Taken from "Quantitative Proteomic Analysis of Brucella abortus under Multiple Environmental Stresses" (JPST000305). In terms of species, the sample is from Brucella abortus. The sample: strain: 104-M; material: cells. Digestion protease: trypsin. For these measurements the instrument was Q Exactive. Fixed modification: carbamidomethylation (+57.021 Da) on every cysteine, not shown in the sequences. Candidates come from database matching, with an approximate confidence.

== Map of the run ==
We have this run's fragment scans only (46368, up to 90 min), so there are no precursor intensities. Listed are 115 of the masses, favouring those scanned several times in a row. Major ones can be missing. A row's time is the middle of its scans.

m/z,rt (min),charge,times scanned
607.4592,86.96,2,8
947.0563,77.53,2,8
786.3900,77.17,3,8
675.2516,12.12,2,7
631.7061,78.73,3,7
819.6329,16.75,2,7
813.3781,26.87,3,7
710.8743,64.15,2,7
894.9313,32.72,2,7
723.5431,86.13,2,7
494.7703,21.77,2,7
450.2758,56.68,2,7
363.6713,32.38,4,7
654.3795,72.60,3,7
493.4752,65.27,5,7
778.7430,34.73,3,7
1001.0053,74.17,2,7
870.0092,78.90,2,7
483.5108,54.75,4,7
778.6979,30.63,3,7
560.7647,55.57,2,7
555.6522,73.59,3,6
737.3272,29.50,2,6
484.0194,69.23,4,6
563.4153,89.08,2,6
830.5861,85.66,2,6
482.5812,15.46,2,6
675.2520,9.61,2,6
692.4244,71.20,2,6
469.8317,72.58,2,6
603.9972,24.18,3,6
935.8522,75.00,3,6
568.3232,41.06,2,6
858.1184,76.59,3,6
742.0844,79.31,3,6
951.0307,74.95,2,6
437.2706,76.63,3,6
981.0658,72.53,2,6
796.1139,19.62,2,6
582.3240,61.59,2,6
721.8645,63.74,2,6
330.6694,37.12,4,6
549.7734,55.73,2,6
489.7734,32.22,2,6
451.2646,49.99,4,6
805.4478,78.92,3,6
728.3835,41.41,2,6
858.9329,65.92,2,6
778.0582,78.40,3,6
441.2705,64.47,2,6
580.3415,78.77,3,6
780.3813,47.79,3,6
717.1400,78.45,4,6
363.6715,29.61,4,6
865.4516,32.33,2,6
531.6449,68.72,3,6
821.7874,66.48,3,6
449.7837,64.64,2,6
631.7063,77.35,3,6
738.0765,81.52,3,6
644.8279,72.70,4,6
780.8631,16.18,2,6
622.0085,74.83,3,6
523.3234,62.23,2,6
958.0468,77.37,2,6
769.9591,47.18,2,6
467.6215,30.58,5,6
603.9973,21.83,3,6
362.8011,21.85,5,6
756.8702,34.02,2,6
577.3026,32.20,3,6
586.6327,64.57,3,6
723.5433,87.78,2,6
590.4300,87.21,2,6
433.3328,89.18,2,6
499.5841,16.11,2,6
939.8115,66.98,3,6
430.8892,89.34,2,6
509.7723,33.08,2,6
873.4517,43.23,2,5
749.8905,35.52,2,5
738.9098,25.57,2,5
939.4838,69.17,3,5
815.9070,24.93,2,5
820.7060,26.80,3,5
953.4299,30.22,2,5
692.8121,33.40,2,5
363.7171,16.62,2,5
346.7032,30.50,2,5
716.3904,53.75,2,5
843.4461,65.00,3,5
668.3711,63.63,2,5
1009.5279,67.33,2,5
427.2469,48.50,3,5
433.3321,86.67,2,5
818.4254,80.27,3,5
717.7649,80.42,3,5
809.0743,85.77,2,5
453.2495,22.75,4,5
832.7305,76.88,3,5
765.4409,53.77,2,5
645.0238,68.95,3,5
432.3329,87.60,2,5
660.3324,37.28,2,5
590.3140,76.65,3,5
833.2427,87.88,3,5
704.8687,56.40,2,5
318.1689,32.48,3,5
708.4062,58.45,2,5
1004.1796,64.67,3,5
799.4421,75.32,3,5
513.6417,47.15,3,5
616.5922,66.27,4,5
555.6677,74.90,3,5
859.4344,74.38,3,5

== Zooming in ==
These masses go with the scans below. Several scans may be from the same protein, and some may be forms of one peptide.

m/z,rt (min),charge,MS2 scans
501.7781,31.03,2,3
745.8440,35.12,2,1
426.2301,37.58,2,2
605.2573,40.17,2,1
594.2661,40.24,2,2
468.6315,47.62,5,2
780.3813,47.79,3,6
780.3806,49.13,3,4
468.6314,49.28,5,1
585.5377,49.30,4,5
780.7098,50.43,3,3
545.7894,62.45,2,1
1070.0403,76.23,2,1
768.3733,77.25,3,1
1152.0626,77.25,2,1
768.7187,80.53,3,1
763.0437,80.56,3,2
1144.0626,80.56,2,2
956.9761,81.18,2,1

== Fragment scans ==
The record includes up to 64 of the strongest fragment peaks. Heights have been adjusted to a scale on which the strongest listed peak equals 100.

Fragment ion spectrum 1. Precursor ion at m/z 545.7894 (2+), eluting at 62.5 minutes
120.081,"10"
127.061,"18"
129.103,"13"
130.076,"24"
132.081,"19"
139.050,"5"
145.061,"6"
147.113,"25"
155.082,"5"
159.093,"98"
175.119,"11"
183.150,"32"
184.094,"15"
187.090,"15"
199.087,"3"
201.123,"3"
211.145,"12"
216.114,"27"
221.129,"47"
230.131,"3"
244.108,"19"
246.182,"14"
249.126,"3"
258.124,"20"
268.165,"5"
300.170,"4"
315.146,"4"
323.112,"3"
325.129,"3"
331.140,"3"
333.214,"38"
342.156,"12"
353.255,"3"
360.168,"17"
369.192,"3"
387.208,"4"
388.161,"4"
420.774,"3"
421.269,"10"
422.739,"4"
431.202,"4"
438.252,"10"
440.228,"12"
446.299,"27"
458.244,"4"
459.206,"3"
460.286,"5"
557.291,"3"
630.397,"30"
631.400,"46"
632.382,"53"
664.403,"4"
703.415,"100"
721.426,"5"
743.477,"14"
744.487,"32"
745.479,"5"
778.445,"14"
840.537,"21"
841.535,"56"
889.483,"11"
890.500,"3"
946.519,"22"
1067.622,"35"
Peptide: GSGWAWLSVK - 0.99
Source protein: Superoxide dismutase (BruAb1_0588, Q57EG8)
Assignments:
* 129.103 = y1-H2O
* 145.061 = b2
* 147.113 = y1
* 159.093 = imm. W
* 246.182 = y2
* 315.146 = int(GWA)
* 331.140 = int(SGW)
* 333.214 = y3
* 360.168 = a4
* 388.161 = b4
* 446.299 = y4
* 458.244 = int(AWLS)
* 557.291 = int(WAWL)
* 632.382 = y5
* 703.415 = y6
* 946.519 = y8

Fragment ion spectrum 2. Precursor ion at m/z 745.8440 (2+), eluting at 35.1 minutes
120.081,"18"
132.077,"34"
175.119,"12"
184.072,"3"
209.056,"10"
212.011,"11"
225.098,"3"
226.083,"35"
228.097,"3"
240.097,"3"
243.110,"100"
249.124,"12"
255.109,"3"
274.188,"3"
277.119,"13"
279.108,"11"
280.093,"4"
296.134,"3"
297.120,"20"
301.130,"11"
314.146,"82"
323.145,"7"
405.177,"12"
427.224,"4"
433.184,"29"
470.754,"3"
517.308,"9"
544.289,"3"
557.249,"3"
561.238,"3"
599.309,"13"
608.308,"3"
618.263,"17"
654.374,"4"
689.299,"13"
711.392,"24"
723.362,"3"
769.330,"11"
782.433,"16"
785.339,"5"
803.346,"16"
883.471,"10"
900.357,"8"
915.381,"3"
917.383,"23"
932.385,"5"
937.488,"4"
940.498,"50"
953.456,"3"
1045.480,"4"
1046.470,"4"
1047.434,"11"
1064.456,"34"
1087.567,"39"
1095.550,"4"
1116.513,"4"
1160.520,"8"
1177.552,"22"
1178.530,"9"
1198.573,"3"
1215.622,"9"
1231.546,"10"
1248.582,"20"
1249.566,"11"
Peptide: NQALFNNAGQHYN - 0.99
Source protein: Superoxide dismutase (BruAb1_0588, Q57EG8)
Assignments:
* 120.081 = imm. F
* 225.098 = b2-H2O
* 226.083 = b2-NH3
* 243.110 = b2
* 296.134 = b3-H2O
* 297.120 = b3-NH3
* 301.130 = int(HY)
* 314.146 = b3
* 323.145 = int(GQH)
* 427.224 = b4
* 433.184 = y3
* 561.238 = y4
* 618.263 = y5
* 689.299 = y6
* 803.346 = y7
* 900.357 = y8-NH3
* 917.383 = y8
* 1047.434 = y9-NH3
* 1064.456 = y9
* 1160.520 = y10-NH3
* 1177.552 = y10
* 1178.530 = b11-NH3
* 1231.546 = y11-NH3
* 1248.582 = y11

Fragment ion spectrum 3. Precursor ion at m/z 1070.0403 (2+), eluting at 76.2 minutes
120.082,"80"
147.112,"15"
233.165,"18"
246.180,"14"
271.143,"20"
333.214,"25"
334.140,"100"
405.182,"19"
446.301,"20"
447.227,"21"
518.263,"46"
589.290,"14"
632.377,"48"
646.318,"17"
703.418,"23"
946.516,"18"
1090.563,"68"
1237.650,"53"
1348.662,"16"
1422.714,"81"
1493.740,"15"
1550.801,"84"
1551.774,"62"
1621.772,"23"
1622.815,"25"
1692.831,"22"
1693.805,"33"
Compared with scan 1, this peptide measures about 1048.50 Da heavier. Shared peaks include that scan's y1, y2, y3, y4, y5, y6 and y8.
Peptide: ADFIAAGAGQFGSGWAWLSVK - 0.99
Source protein: Superoxide dismutase (BruAb1_0588, Q57EG8)
Assignments:
* 120.082 = imm. F
* 147.112 = y1
* 246.180 = y2
* 271.143 = int(AAGA)
* 333.214 = y3
* 334.140 = b3
* 446.301 = y4
* 447.227 = b4
* 518.263 = b5
* 589.290 = b6
* 632.377 = y5
* 646.318 = b7
* 703.418 = y6
* 946.516 = y8
* 1090.563 = y10
* 1237.650 = y11
* 1348.662 = y12-NH3
* 1422.714 = y13
* 1493.740 = y14
* 1550.801 = y15
* 1692.831 = y17
* 1693.805 = b17

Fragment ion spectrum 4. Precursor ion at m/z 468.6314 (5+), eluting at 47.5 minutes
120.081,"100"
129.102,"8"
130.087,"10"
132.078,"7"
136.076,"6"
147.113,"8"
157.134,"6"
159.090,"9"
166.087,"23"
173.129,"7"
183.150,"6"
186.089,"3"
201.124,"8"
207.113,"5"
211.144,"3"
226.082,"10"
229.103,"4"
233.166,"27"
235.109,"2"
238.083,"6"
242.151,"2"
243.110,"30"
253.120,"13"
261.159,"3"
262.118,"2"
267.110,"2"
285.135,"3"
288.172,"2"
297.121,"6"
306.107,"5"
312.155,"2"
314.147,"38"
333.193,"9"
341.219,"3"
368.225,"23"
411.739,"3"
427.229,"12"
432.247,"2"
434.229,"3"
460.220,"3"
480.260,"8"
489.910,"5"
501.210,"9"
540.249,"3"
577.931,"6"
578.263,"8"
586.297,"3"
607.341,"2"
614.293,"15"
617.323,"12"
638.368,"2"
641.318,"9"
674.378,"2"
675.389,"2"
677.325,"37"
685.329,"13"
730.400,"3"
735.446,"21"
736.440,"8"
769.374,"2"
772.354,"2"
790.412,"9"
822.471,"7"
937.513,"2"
Against scan 2, this peptide measures about 848.45 Da heavier. Shared peaks include that scan's b2, b3 and b4.
Peptide: NQALFNNAGQHYNHIHFWK - 0.99
Source protein: Superoxide dismutase (BruAb1_0588, Q57EG8)
Assignments:
* 120.081 = imm. F
* 129.102 = y1-H2O
* 130.087 = y1-NH3
* 136.076 = imm. Y
* 147.113 = y1
* 159.090 = imm. W
* 186.089 = int(NA)
* 226.082 = b2-NH3
* 233.166 = int(LF-CO)
* 243.110 = b2
* 261.159 = int(LF)
* 262.118 = int(FN)
* 285.135 = int(HF)
* 297.121 = b3-NH3
* 314.147 = b3
* 333.193 = y2
* 427.229 = b4
* 434.229 = y6(2+)
* 480.260 = y3
* 617.323 = y4
* 641.318 = y9(2+)
* 730.400 = y5
* 769.374 = y12(2+)

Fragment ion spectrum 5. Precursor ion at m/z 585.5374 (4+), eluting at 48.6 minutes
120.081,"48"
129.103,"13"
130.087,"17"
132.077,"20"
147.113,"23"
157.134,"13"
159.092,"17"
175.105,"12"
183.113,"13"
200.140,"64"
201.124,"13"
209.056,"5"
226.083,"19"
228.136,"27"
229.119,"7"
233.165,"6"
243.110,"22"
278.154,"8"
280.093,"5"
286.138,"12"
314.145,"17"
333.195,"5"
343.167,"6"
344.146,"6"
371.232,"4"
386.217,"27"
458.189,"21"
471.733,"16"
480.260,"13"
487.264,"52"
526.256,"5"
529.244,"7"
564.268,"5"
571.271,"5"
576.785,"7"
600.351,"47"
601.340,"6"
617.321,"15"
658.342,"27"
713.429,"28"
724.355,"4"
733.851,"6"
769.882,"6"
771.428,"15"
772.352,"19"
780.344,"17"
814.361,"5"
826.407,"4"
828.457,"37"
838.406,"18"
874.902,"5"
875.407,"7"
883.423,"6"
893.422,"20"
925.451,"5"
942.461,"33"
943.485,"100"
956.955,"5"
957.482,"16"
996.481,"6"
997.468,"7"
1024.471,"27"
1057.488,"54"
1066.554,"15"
Same neutral mass as scan 4, at another charge. Shared peaks include scan 4's b2, b3, y1, y2, y3 and y4.
Peptide: NQALFNNAGQHYNHIHFWK - 0.99
Source protein: Superoxide dismutase (BruAb1_0588, Q57EG8)
Assignments:
* 120.081 = imm. F
* 129.103 = y1-H2O
* 130.087 = y1-NH3
* 147.113 = y1
* 159.092 = imm. W
* 226.083 = b2-NH3
* 243.110 = b2
* 314.145 = b3
* 333.195 = y2
* 480.260 = y3
* 564.268 = y8-NH3(2+)
* 617.321 = y4
* 733.851 = y11(2+)
* 826.407 = y13(2+)
* 874.902 = y14-NH3(2+)
* 875.407 = y14-NH3(2+) M+1
* 883.423 = y14(2+)
* 956.955 = y15(2+)
Apparently also in the isolation window: NLDDLITPNR, charge 2, m/z 585.81; its peaks: b2 228.136, y3 386.217, b4 458.189, y4 487.264, b5 571.271, y5 600.351, y6 713.429, y7 828.457, y8 943.485

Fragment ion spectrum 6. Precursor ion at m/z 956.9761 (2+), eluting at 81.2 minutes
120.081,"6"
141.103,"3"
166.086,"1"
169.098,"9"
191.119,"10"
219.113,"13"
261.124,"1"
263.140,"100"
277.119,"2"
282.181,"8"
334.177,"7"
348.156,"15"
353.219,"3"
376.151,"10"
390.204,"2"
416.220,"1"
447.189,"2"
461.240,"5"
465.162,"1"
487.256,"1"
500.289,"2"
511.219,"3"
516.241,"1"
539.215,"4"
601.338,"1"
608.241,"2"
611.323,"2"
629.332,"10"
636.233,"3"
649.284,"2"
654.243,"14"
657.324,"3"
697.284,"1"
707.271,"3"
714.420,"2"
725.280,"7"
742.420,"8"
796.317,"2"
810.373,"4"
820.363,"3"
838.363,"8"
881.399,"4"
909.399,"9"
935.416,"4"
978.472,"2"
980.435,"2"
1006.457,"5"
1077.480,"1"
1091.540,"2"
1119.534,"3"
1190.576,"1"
Peptide: AFELPALPYDYDALAPF - 0.99
Source protein: Superoxide dismutase (BruAb1_0588, Q57EG8)
Assignments:
* 120.081 = imm. F
* 141.103 = int(PA-CO)
* 166.086 = y1
* 169.098 = int(PA)
* 191.119 = a2
* 219.113 = b2
* 261.124 = int(PY)
* 263.140 = y2
* 277.119 = int(FE)
* 282.181 = int(LPA)
* 334.177 = y3
* 348.156 = b3
* 353.219 = int(ALAP)
* 376.151 = int(PYD)
* 390.204 = int(FEL)
* 461.240 = b4
* 465.162 = int(DYDA)
* 487.256 = int(FELP)
* 539.215 = int(PYDY)
* 601.338 = a6
* 611.323 = b6-H2O
* 629.332 = b6
* 654.243 = int(PYDYD)
* 657.324 = int(PALPYD)
* 714.420 = a7
* 725.280 = int(PYDYDA)
* 742.420 = b7

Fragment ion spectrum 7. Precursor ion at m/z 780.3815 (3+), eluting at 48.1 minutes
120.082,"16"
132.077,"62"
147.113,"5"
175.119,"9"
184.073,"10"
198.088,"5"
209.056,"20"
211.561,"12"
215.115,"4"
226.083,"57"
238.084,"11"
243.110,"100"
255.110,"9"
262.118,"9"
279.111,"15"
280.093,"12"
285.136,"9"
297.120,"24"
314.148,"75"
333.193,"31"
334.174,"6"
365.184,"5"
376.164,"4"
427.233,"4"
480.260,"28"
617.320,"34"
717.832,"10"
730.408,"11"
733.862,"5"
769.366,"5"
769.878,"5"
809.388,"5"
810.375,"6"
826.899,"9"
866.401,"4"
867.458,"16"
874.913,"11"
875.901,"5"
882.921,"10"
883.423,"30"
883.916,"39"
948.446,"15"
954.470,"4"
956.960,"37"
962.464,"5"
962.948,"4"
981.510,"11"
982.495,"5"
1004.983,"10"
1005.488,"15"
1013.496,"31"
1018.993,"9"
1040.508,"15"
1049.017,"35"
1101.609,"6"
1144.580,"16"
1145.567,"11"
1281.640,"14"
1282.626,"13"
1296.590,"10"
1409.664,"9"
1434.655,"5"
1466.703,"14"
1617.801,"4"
The same neutral mass as scan 4, in a different charge state. Shared peaks include scan 4's b3, b4, y1, y2, y3, y4, y5 and y12(2+).
Peptide: NQALFNNAGQHYNHIHFWK - 0.99
Source protein: Superoxide dismutase (BruAb1_0588, Q57EG8)
Assignments:
* 120.082 = imm. F
* 147.113 = y1
* 215.115 = a2
* 226.083 = b2-NH3
* 243.110 = b2
* 262.118 = int(FN)
* 285.136 = int(HF)
* 297.120 = b3-NH3
* 314.148 = b3
* 333.193 = y2
* 376.164 = int(FNN)
* 427.233 = b4
* 480.260 = y3
* 617.320 = y4
* 730.408 = y5
* 733.862 = y11(2+)
* 769.366 = y12(2+)
* 867.458 = y6
* 874.913 = y14-NH3(2+)
* 883.423 = y14(2+)
* 948.446 = y15-NH3(2+)
* 956.960 = y15(2+)
* 981.510 = y7
* 1004.983 = y16-NH3(2+)
* 1005.488 = y16-NH3(2+) M+1
* 1013.496 = y16(2+)
* 1040.508 = b10-H2O
* 1049.017 = y17(2+)
* 1144.580 = y8
* 1281.640 = y9
* 1409.664 = y10
* 1466.703 = y11

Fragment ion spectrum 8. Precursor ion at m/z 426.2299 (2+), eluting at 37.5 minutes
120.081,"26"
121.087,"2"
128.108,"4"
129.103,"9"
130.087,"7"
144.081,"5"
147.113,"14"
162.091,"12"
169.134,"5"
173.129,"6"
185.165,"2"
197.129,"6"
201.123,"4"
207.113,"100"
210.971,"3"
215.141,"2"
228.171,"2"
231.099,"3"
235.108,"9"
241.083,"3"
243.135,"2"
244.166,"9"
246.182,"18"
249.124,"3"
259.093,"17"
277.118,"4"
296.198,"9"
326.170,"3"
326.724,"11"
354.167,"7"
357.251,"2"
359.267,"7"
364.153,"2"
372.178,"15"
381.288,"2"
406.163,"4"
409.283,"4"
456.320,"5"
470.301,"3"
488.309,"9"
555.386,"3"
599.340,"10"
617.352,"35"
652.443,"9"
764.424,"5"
Peptide: SFEEIVK - 0.99
Source protein: Superoxide dismutase (BruAb1_0588, Q57EG8)
Assignments:
* 120.081 = imm. F
* 129.103 = y1-H2O
* 130.087 = y1-NH3
* 147.113 = y1
* 207.113 = a2
* 215.141 = int(EI-CO)
* 228.171 = y2-H2O
* 231.099 = int(EE-CO)
* 235.108 = b2
* 241.083 = int(EE-H2O)
* 243.135 = int(EI)
* 246.182 = y2
* 249.124 = int(FE-CO)
* 259.093 = int(EE)
* 277.118 = int(FE)
* 354.167 = int(EEI-H2O)
* 359.267 = y3
* 364.153 = b3
* 372.178 = int(EEI)
* 406.163 = int(FEE)
* 470.301 = y4-H2O
* 488.309 = y4
* 599.340 = y5-H2O
* 617.352 = y5
* 764.424 = y6
Apparently also in the isolation window: VTPVVLPK, charge 2, m/z 426.78; its peaks: b2 201.123, y2 244.166, y3 357.251, y4 456.320, y5 555.386, y6 652.443

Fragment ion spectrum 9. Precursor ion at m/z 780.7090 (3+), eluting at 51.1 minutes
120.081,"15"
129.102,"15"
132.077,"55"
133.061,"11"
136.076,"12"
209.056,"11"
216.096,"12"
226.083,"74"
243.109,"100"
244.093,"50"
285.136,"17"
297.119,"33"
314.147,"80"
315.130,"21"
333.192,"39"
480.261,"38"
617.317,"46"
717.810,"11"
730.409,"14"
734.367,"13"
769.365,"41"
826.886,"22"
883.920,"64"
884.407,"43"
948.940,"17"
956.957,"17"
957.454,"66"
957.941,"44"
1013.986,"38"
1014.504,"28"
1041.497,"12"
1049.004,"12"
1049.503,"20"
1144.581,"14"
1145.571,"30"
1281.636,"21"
Compared with scan 7, this peptide measures about 0.98 Da heavier. Shared peaks include that scan's b3, y2, y3, y4, y5, y8, y9 and y12(2+). Moved by the same mass, divided by the ion's charge: that scan's y14(2+) to 883.920, y15(2+) to 957.454, y16(2+) to 1013.986, y17(2+) to 1049.503.
Peptide: NQALFNN[Deamidated]AGQHYNHIHFWK - 0.90 / NQALFN[Deamidated]NAGQHYNHIHFWK - 0.05
Positional isomers that this scan does not fully resolve.
Source protein: Superoxide dismutase (BruAb1_0588, Q57EG8)
Assignments (best match):
* 120.081 = imm. F
* 129.102 = y1-H2O
* 136.076 = imm. Y
* 226.083 = b2-NH3
* 243.109 = b2
* 244.093 = int(N[Deamidated]AG)
* 285.136 = int(HF)
* 297.119 = b3-NH3
* 314.147 = b3
* 333.192 = y2
* 480.261 = y3
* 617.317 = y4
* 730.409 = y5
* 769.365 = y12(2+)
* 826.886 = y13(2+)
* 883.920 = y14(2+)
* 948.940 = y15-NH3(2+)
* 957.454 = y15(2+)
* 1013.986 = y16(2+)
* 1049.503 = y17(2+)
* 1144.581 = y8
* 1281.636 = y9

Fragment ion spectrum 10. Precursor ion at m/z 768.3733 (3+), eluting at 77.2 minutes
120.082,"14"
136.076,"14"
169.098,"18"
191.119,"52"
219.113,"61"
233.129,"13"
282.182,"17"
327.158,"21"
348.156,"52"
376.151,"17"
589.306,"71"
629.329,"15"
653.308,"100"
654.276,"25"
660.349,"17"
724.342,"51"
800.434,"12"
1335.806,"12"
Compared with scan 6, the neutral mass is about 390.16 Da heavier. The peaks in common include that scan's b2, b3 and b6. Shifted by that mass: scan 6's y2 to 653.308 (y5 here), y3 to 724.342 (y6 here).
Peptide: AFELPALPYDYDALAPFM[Oxidation]SR - 0.90
Source protein: Superoxide dismutase (BruAb1_0588, Q57EG8)
Assignments:
* 120.082 = imm. F
* 136.076 = imm. Y
* 169.098 = int(PA)
* 191.119 = a2
* 219.113 = b2
* 282.182 = int(LPA)
* 327.158 = y5(2+)
* 348.156 = b3
* 376.151 = int(PYD)
* 589.306 = y5-CH4SO
* 629.329 = b6
* 653.308 = y5
* 660.349 = y6-CH4SO
* 724.342 = y6

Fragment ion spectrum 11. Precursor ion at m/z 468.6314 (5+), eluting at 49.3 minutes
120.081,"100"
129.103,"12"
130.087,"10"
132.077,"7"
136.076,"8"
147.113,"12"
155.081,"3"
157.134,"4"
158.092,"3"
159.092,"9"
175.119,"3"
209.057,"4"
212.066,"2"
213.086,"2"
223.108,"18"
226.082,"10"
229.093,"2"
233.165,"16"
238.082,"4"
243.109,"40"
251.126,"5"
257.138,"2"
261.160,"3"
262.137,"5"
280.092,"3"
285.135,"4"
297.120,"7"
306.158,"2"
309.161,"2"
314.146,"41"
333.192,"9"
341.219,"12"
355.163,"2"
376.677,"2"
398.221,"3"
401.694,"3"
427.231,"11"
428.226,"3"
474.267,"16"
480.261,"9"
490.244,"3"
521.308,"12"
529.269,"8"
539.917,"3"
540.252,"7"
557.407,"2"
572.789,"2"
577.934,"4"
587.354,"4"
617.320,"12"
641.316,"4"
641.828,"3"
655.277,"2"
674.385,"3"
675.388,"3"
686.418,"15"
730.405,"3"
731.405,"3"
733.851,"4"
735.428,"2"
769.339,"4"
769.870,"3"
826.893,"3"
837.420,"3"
The same precursor as scan 4, but 2 min later. Recurring here: scan 4's b3, b4, y1, y2, y3, y4, y5 and y9(2+).
Peptide: NQALFNNAGQHYNHIHFWK - 0.99
Source protein: Superoxide dismutase (BruAb1_0588, Q57EG8)
Assignments:
* 120.081 = imm. F
* 129.103 = y1-H2O
* 130.087 = y1-NH3
* 136.076 = imm. Y
* 147.113 = y1
* 159.092 = imm. W
* 226.082 = b2-NH3
* 229.093 = int(NN)
* 233.165 = int(LF-CO)
* 243.109 = b2
* 257.138 = int(HF-CO)
* 261.160 = int(LF)
* 285.135 = int(HF)
* 297.120 = b3-NH3
* 309.161 = y4(2+)
* 314.146 = b3
* 333.192 = y2
* 398.221 = int(IHF)
* 427.231 = b4
* 480.261 = y3
* 572.789 = y8(2+)
* 617.320 = y4
* 641.316 = y9(2+)
* 730.405 = y5

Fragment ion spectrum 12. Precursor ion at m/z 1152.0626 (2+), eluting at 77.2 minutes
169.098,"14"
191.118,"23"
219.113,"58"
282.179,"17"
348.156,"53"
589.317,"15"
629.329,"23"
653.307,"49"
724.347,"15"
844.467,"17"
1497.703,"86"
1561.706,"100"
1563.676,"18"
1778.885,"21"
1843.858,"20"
The same neutral mass as scan 10, at another charge and at about the same time. Shared peaks include scan 10's b2, b3, b6, y5 and y6.
Peptide: AFELPALPYDYDALAPFM[Oxidation]SR - 0.90
Source protein: Superoxide dismutase (BruAb1_0588, Q57EG8)
Assignments:
* 169.098 = int(PA)
* 191.118 = a2
* 219.113 = b2
* 282.179 = int(LPA)
* 348.156 = b3
* 629.329 = b6
* 653.307 = y5
* 724.347 = y6
* 844.467 = y8-CH4SO
* 1497.703 = y13-CH4SO
* 1561.706 = y13
* 1778.885 = y16-CH4SO

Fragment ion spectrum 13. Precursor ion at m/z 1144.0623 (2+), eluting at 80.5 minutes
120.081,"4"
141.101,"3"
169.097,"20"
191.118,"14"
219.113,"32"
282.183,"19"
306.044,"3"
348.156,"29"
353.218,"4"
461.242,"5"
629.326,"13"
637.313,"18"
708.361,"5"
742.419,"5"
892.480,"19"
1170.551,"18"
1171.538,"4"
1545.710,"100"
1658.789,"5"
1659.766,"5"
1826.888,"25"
Against scan 10, this peptide measures about 15.99 Da lighter. Recurring here: scan 10's b2, b3 and b6. Moved by the same mass: that scan's y5 to 637.313, y6 to 708.361.
Peptide: AFELPALPYDYDALAPFMSR - 0.90
Source protein: Superoxide dismutase (BruAb1_0588, Q57EG8)
Assignments:
* 120.081 = imm. F
* 141.101 = int(PA-CO)
* 169.097 = int(PA)
* 191.118 = a2
* 219.113 = b2
* 282.183 = int(LPA)
* 348.156 = b3
* 353.218 = int(ALAP)
* 461.242 = b4
* 629.326 = b6
* 637.313 = y5
* 708.361 = y6
* 742.419 = b7
* 892.480 = y8
* 1170.551 = y10
* 1545.710 = y13
* 1658.789 = y14
* 1826.888 = y16

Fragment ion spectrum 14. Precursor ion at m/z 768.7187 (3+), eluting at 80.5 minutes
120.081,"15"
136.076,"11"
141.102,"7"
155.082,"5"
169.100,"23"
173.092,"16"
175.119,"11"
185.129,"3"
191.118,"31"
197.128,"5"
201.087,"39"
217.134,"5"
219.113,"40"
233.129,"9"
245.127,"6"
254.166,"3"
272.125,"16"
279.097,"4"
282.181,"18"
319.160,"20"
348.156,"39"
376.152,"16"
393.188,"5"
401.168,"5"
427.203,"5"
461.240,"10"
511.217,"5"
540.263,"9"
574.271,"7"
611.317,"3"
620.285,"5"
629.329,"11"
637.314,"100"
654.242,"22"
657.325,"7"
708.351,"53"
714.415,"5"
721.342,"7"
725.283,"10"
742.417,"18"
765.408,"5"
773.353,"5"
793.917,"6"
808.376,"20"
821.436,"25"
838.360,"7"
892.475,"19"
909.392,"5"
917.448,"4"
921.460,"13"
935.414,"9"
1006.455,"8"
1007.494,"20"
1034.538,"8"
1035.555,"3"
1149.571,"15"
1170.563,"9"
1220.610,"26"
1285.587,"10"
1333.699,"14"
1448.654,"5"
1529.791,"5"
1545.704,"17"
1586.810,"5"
Peptide: AFELPALP[Oxidation]YDYDALAPFMSR as its M+1 isotope - 0.40 / AFELP[Oxidation]ALPYDYDALAPFMSR as its M+1 isotope - 0.05
Positional isomers that this scan does not fully resolve.
Source protein: Superoxide dismutase (BruAb1_0588, Q57EG8), if the peptide is right
Assignments (best match):
* 120.081 = imm. F
* 136.076 = imm. Y
* 175.119 = y1
* 185.129 = int(AL)
* 191.118 = a2
* 219.113 = b2
* 245.127 = y2-NH3
* 279.097 = int(YD)
* 282.181 = int(LPA)
* 319.160 = y5(2+)
* 348.156 = b3
* 393.188 = y3
* 461.240 = b4
* 540.263 = y4
* 611.317 = b6-H2O
* 620.285 = y5-NH3
* 629.329 = b6
* 637.314 = y5
* 708.351 = y6
* 714.415 = a7
* 742.417 = b7
* 821.436 = y7
* 892.475 = y8
* 1007.494 = y9
* 1170.563 = y10
* 1285.587 = y11
* 1448.654 = y12

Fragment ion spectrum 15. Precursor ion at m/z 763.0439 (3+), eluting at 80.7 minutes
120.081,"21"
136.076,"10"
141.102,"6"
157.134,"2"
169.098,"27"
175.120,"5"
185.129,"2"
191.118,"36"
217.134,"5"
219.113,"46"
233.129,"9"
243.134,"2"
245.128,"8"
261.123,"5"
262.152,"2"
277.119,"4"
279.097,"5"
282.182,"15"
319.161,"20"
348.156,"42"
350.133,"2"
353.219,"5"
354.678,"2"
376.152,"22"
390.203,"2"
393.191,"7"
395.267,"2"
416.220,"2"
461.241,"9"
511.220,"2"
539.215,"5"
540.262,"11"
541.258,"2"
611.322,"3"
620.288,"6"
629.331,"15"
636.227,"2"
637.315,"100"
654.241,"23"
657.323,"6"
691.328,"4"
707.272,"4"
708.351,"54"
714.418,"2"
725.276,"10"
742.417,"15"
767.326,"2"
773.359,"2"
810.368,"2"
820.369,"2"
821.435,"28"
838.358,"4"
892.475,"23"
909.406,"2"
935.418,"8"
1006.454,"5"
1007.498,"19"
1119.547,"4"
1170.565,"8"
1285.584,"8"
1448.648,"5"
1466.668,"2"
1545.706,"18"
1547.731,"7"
The same neutral mass as scan 13, in a different charge state and at about the same time. Recurring here: that scan's b4, b6, b7, y5, y6, y8, y10 and y13.
Peptide: AFELPALPYDYDALAPFMSR - 0.99
Source protein: Superoxide dismutase (BruAb1_0588, Q57EG8)
Assignments:
* 120.081 = imm. F
* 136.076 = imm. Y
* 141.102 = int(PA-CO)
* 157.134 = int(AL-CO)
* 169.098 = int(PA)
* 175.120 = y1
* 185.129 = int(AL)
* 191.118 = a2
* 219.113 = b2
* 233.129 = int(PY-CO)
* 243.134 = int(EL)
* 245.128 = y2-NH3
* 261.123 = int(PY)
* 262.152 = y2
* 277.119 = int(FE)
* 279.097 = int(YD)
* 282.182 = int(LPA)
* 319.161 = y5(2+)
* 348.156 = b3
* 350.133 = int(YDA)
* 353.219 = int(ALAP)
* 354.678 = y6(2+)
* 376.152 = int(PYD)
* 390.203 = int(FEL)
* 393.191 = y3
* 395.267 = int(LPAL)
* 461.241 = b4
* 539.215 = int(PYDY)
* 540.262 = y4
* 611.322 = b6-H2O
* 620.288 = y5-NH3
* 629.331 = b6
* 637.315 = y5
* 654.241 = int(PYDYD)
* 657.323 = int(PALPYD)
* 691.328 = y6-NH3
* 708.351 = y6
* 714.418 = a7
* 725.276 = int(PYDYDA)
* 742.417 = b7
* 773.359 = y13(2+)
* 821.435 = y7
* 892.475 = y8
* 1007.498 = y9
* 1170.565 = y10
* 1285.584 = y11
* 1448.648 = y12
* 1545.706 = y13

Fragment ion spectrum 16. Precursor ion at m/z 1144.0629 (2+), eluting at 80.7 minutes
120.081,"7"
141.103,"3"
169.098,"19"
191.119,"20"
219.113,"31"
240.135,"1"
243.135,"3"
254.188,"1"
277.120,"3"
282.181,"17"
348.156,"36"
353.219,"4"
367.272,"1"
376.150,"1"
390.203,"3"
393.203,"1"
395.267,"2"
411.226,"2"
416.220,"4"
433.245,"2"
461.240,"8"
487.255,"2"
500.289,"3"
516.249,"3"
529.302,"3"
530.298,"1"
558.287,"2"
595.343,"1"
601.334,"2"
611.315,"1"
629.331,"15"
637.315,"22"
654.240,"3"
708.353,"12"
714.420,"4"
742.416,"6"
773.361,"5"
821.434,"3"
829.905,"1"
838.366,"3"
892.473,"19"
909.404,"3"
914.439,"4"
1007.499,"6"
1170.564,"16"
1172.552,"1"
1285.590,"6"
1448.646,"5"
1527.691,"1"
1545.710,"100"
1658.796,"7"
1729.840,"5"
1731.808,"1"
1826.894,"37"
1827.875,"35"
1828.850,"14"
The same precursor as scan 13 and at about the same time. Recurring here: scan 13's b7, y5, y6, y8, y10, y13, y14 and y16.
Peptide: AFELPALPYDYDALAPFMSR - 0.99
Source protein: Superoxide dismutase (BruAb1_0588, Q57EG8)
Assignments:
* 120.081 = imm. F
* 141.103 = int(PA-CO)
* 169.098 = int(PA)
* 191.119 = a2
* 219.113 = b2
* 243.135 = int(EL)
* 277.120 = int(FE)
* 282.181 = int(LPA)
* 348.156 = b3
* 353.219 = int(ALAP)
* 376.150 = int(PYD)
* 390.203 = int(FEL)
* 395.267 = int(LPAL)
* 411.226 = int(ELPA)
* 433.245 = a4
* 461.240 = b4
* 487.255 = int(FELP)
* 601.334 = a6
* 611.315 = b6-H2O
* 629.331 = b6
* 637.315 = y5
* 654.240 = int(PYDYD)
* 708.353 = y6
* 714.420 = a7
* 742.416 = b7
* 773.361 = y13(2+)
* 821.434 = y7
* 829.905 = y14(2+)
* 892.473 = y8
* 1007.499 = y9
* 1170.564 = y10
* 1285.590 = y11
* 1448.646 = y12
* 1527.691 = y13-H2O
* 1545.710 = y13
* 1658.796 = y14
* 1729.840 = y15
* 1826.894 = y16

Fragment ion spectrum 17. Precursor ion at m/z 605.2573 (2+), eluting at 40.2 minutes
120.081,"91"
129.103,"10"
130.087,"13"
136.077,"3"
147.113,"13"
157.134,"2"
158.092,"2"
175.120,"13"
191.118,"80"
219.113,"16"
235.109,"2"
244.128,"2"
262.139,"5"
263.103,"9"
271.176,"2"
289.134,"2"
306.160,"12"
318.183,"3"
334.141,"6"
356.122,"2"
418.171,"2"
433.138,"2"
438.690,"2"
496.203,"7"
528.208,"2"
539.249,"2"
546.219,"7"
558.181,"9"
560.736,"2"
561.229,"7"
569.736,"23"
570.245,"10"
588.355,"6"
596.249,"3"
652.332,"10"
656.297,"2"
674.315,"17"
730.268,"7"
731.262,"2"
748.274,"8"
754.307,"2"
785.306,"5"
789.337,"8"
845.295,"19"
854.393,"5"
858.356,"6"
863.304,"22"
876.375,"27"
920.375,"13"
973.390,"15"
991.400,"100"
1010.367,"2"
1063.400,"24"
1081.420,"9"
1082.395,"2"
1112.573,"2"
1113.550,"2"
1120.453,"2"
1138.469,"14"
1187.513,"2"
Peptide: AFDSDLGGYDK and a sodium ion in place of a proton (+21.982 Da), position not fixed by the fragments - 0.90
Source protein: Superoxide dismutase (BruAb1_0588, Q57EG8)
Assignments:
* 120.081 = imm. F
* 129.103 = y1-H2O
* 130.087 = y1-NH3
* 136.077 = imm. Y
* 147.113 = y1
* 191.118 = a2
* 219.113 = b2
* 235.109 = int(FD-CO)
* 244.128 = y2-H2O
* 262.139 = y2
* 263.103 = int(FD)
* 334.141 = b3
* 438.690 = y8(2+)
* 496.203 = y9(2+)
* 539.249 = y5
* 558.181 = b5
* 560.736 = y10-H2O(2+)
* 561.229 = y10-NH3(2+)
* 569.736 = y10(2+)
* 596.249 = precursor-H2O(2+)
* 652.332 = y6
* 785.306 = b8
* 789.337 = y7
* 858.356 = y8-H2O
* 876.375 = y8
* 973.390 = y9-H2O
* 991.400 = y9
* 1063.400 = b10
* 1120.453 = y10-H2O
* 1138.469 = y10

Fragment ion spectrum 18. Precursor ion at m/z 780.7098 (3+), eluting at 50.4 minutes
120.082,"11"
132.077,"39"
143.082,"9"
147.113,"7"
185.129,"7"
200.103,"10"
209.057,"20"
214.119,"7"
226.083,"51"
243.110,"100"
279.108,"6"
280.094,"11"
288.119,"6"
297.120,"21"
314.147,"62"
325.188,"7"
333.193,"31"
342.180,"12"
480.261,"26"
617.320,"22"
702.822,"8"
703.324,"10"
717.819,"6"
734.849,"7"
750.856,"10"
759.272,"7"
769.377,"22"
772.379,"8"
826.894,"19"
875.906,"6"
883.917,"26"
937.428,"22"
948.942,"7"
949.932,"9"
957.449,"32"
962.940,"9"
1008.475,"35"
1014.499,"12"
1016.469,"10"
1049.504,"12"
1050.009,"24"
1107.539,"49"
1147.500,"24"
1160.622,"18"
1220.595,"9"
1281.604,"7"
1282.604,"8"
The same precursor as scan 9. Shared peaks include that scan's y2, y3, y4, y12(2+), y13(2+), y14(2+), y15(2+) and y17(2+).
Peptide: NQALFNN[Deamidated]AGQHYNHIHFWK - 0.75 / NQALFNNAGQHYN[Deamidated]HIHFWK - 0.15 / NQALFN[Deamidated]NAGQHYNHIHFWK - 0.05
Positional isomers that this scan does not fully resolve.
Source protein: Superoxide dismutase (BruAb1_0588, Q57EG8)
Assignments (best match):
* 120.082 = imm. F
* 147.113 = y1
* 185.129 = int(AL)
* 200.103 = int(QA)
* 226.083 = b2-NH3
* 243.110 = b2
* 297.120 = b3-NH3
* 314.147 = b3
* 333.193 = y2
* 480.261 = y3
* 617.320 = y4
* 769.377 = y12(2+)
* 826.894 = y13(2+)
* 883.917 = y14(2+)
* 948.942 = y15-NH3(2+)
* 957.449 = y15(2+)
* 1049.504 = y17(2+)
* 1050.009 = y17(2+) M+1

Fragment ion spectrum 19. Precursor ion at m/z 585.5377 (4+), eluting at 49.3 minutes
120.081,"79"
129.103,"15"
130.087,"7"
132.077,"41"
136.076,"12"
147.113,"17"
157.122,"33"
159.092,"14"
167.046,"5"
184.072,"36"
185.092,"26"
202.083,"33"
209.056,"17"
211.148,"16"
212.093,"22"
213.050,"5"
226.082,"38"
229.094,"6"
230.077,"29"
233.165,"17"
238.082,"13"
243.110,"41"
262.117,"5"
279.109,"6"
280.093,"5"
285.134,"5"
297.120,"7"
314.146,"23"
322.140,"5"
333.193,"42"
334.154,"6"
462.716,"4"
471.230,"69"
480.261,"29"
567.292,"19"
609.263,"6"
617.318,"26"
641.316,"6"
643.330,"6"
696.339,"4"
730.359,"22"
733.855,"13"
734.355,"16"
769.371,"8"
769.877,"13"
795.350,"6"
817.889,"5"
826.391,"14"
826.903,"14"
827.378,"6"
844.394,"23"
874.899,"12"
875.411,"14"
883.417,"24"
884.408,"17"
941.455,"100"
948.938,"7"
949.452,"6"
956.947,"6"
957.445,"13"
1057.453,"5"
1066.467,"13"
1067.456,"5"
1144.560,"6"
The same neutral mass as scan 7, in a different charge state. Shared peaks include scan 7's y2, y3, y4, y8, y11(2+), y12(2+), y14(2+) and y15(2+).
Peptide: NQALFNNAGQHYNHIHFWK - 0.99
Source protein: Superoxide dismutase (BruAb1_0588, Q57EG8)
Assignments:
* 120.081 = imm. F
* 129.103 = y1-H2O
* 130.087 = y1-NH3
* 136.076 = imm. Y
* 147.113 = y1
* 159.092 = imm. W
* 226.082 = b2-NH3
* 243.110 = b2
* 297.120 = b3-NH3
* 314.146 = b3
* 333.193 = y2
* 480.261 = y3
* 617.318 = y4
* 641.316 = y9(2+)
* 733.855 = y11(2+)
* 734.355 = y11(2+) M+1
* 769.371 = y12(2+)
* 769.877 = y12(2+) M+1
* 817.889 = y13-NH3(2+)
* 826.391 = y13(2+)
* 874.899 = y14-NH3(2+)
* 883.417 = y14(2+)
* 956.947 = y15(2+)
* 957.445 = y15(2+) M+1
* 1144.560 = y8

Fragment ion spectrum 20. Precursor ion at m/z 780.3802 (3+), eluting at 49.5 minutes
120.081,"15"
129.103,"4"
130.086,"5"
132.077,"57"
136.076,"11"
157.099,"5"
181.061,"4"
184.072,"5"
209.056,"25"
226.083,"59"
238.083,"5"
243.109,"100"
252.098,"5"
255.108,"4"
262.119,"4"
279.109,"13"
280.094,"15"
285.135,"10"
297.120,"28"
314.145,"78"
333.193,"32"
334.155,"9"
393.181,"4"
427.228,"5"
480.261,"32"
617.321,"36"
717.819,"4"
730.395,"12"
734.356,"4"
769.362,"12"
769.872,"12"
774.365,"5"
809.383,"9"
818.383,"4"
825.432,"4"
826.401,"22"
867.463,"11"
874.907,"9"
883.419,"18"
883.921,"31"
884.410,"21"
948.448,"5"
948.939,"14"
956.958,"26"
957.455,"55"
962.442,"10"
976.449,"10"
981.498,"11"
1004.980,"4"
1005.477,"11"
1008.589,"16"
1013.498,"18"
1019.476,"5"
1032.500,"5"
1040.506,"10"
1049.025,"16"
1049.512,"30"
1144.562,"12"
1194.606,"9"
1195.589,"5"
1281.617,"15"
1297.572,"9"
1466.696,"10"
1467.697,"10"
The same neutral mass as scan 5, in a different charge state. Recurring here: that scan's b2, b3, y2, y3, y4, y13(2+), y14(2+) and y15(2+).
Peptide: NQALFNNAGQHYNHIHFWK - 0.99
Source protein: Superoxide dismutase (BruAb1_0588, Q57EG8)
Assignments:
* 120.081 = imm. F
* 129.103 = y1-H2O
* 130.086 = y1-NH3
* 136.076 = imm. Y
* 226.083 = b2-NH3
* 243.109 = b2
* 262.119 = int(FN)
* 285.135 = int(HF)
* 297.120 = b3-NH3
* 314.145 = b3
* 333.193 = y2
* 334.155 = int(FW)
* 427.228 = b4
* 480.261 = y3
* 617.321 = y4
* 730.395 = y5
* 769.362 = y12(2+)
* 774.365 = precursor-H2O(3+)
* 826.401 = y13(2+)
* 867.463 = y6
* 874.907 = y14-NH3(2+)
* 883.419 = y14(2+)
* 883.921 = y14(2+) M+1
* 948.448 = y15-NH3(2+)
* 956.958 = y15(2+)
* 957.455 = y15(2+) M+1
* 981.498 = y7
* 1004.980 = y16-NH3(2+)
* 1013.498 = y16(2+)
* 1040.506 = b10-H2O
* 1049.025 = y17(2+)
* 1144.562 = y8
* 1281.617 = y9
* 1466.696 = y11
* 1467.697 = y11 M+1

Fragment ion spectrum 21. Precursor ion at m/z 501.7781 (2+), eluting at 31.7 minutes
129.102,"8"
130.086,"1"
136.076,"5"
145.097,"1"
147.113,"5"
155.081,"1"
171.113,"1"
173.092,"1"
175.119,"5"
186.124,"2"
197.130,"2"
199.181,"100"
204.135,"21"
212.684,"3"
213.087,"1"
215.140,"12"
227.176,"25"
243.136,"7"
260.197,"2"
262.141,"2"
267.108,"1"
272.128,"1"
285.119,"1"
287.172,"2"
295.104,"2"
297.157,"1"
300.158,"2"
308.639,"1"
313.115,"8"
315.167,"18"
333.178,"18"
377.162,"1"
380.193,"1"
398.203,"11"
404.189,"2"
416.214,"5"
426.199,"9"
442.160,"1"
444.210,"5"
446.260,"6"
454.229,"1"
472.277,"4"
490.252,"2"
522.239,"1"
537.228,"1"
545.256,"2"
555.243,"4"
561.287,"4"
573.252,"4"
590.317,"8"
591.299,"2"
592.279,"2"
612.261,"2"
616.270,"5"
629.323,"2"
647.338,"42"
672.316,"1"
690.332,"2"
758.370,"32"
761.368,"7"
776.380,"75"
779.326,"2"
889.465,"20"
Peptide: LLEGSGLEGK - 0.99
Source protein: Superoxide dismutase (BruAb1_0588, Q57EG8)
Assignments:
* 129.102 = y1-H2O
* 130.086 = y1-NH3
* 147.113 = y1
* 171.113 = int(GL)
* 186.124 = y2-H2O
* 199.181 = a2
* 204.135 = y2
* 227.176 = b2
* 300.158 = int(LEG)
* 315.167 = y3-H2O
* 333.178 = y3
* 446.260 = y4
* 590.317 = y6
* 629.323 = y7-H2O
* 647.338 = y7
* 758.370 = y8-H2O
* 776.380 = y8
* 889.465 = y9
Apparently also in the isolation window: ELAEALDDK, charge 2, m/z 502.25; its peaks: b2 243.136, y2 262.141, y4 490.252, y5 561.287, y6 690.332, y7 761.368

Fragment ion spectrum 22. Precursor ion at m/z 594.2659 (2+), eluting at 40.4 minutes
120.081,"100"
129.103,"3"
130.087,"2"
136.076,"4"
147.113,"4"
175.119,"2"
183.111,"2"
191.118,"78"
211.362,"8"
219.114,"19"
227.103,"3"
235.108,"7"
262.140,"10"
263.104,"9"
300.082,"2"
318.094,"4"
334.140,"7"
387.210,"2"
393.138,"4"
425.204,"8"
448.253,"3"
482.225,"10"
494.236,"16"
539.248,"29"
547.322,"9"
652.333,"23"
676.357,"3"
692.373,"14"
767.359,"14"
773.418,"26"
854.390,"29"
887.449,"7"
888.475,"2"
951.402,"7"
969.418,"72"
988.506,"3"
Relative to scan 17, this peptide measures about 21.98 Da lighter. The peaks in common include that scan's b2, b3, y1, y2, y5 and y6. Moved by the same mass: that scan's y7 to 767.359, y8 to 854.390, y9 to 969.418.
Peptide: AFDSDLGGYDK - 0.99
Source protein: Superoxide dismutase (BruAb1_0588, Q57EG8)
Assignments:
* 120.081 = imm. F
* 129.103 = y1-H2O
* 130.087 = y1-NH3
* 136.076 = imm. Y
* 147.113 = y1
* 191.118 = a2
* 219.114 = b2
* 235.108 = int(FD-CO)
* 262.140 = y2
* 263.104 = int(FD)
* 300.082 = int(DSD-H2O)
* 318.094 = int(DSD)
* 334.140 = b3
* 425.204 = y3
* 482.225 = y4
* 539.248 = y5
* 652.333 = y6
* 767.359 = y7
* 854.390 = y8
* 951.402 = y9-H2O
* 969.418 = y9
Apparently also in the isolation window: HADVAVVVTNPEVSSVR, charge 3, m/z 593.65; its peaks: y1 175.119, y4 448.253, b5 494.236, y5 547.322, b7 692.373, y7 773.418, y9 988.506

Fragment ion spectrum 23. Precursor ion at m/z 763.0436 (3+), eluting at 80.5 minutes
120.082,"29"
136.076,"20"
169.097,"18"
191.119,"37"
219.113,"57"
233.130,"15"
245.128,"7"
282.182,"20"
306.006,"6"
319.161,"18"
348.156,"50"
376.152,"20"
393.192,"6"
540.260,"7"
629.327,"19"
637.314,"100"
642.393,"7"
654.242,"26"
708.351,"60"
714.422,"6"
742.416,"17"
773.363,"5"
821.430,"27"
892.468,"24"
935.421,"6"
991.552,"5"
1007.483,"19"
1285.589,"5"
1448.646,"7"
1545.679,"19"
Same precursor as scan 15 and at about the same time. The peaks in common include that scan's y6, y7, y8, y9, y11, y12, y13 and y13(2+).
Peptide: AFELPALPYDYDALAPFMSR - 0.99
Source protein: Superoxide dismutase (BruAb1_0588, Q57EG8)
Assignments:
* 120.082 = imm. F
* 136.076 = imm. Y
* 169.097 = int(PA)
* 191.119 = a2
* 219.113 = b2
* 245.128 = y2-NH3
* 282.182 = int(LPA)
* 319.161 = y5(2+)
* 348.156 = b3
* 376.152 = int(PYD)
* 393.192 = y3
* 540.260 = y4
* 629.327 = b6
* 637.314 = y5
* 654.242 = int(PYDYD)
* 708.351 = y6
* 714.422 = a7
* 742.416 = b7
* 773.363 = y13(2+)
* 821.430 = y7
* 892.468 = y8
* 1007.483 = y9
* 1285.589 = y11
* 1448.646 = y12
* 1545.679 = y13

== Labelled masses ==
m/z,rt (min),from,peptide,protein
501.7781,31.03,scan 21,LLEGSGLEGK,Superoxide dismutase (Q57EG8)
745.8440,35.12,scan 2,NQALFNNAGQHYN,Superoxide dismutase (Q57EG8)
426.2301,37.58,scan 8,SFEEIVK,Superoxide dismutase (Q57EG8)
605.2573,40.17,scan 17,AFDSDLGGYDK + a sodium ion in place of a proton (+21.982 Da) (site open),Superoxide dismutase (Q57EG8)
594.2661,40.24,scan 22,AFDSDLGGYDK,Superoxide dismutase (Q57EG8)
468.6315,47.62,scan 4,NQALFNNAGQHYNHIHFWK,Superoxide dismutase (Q57EG8)
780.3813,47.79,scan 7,NQALFNNAGQHYNHIHFWK,Superoxide dismutase (Q57EG8)
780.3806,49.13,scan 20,NQALFNNAGQHYNHIHFWK,Superoxide dismutase (Q57EG8)
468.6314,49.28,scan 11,NQALFNNAGQHYNHIHFWK,Superoxide dismutase (Q57EG8)
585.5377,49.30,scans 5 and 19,NQALFNNAGQHYNHIHFWK,Superoxide dismutase (Q57EG8)
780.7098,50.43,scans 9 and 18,NQALFNN[Deamidated]AGQHYNHIHFWK (site uncertain),Superoxide dismutase (Q57EG8)
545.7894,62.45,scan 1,GSGWAWLSVK,Superoxide dismutase (Q57EG8)
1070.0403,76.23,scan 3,ADFIAAGAGQFGSGWAWLSVK,Superoxide dismutase (Q57EG8)
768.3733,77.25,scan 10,AFELPALPYDYDALAPFM[Oxidation]SR,Superoxide dismutase (Q57EG8)
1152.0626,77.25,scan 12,AFELPALPYDYDALAPFM[Oxidation]SR,Superoxide dismutase (Q57EG8)
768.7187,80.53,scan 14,AFELPALP[Oxidation]YDYDALAPFMSR as its M+1 isotope (only a guess),"Superoxide dismutase (Q57EG8), if the peptide is right"
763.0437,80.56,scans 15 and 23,AFELPALPYDYDALAPFMSR,Superoxide dismutase (Q57EG8)
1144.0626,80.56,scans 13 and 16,AFELPALPYDYDALAPFMSR,Superoxide dismutase (Q57EG8)
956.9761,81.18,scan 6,AFELPALPYDYDALAPF,Superoxide dismutase (Q57EG8)

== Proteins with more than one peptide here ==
- Scans 1, 2, 3, 4, 5, 6, 7, 8, 9, 10, 11, 12, 13, 15, 16, 17, 18, 19, 20, 21, 22 and 23: 9 peptides of Superoxide dismutase (BruAb1_0588, Q57EG8). These scans cover residues 2-21, 42-58, 64-82, 100-110 and 113-133 of its 199 residues. Scan 14 may belong here too.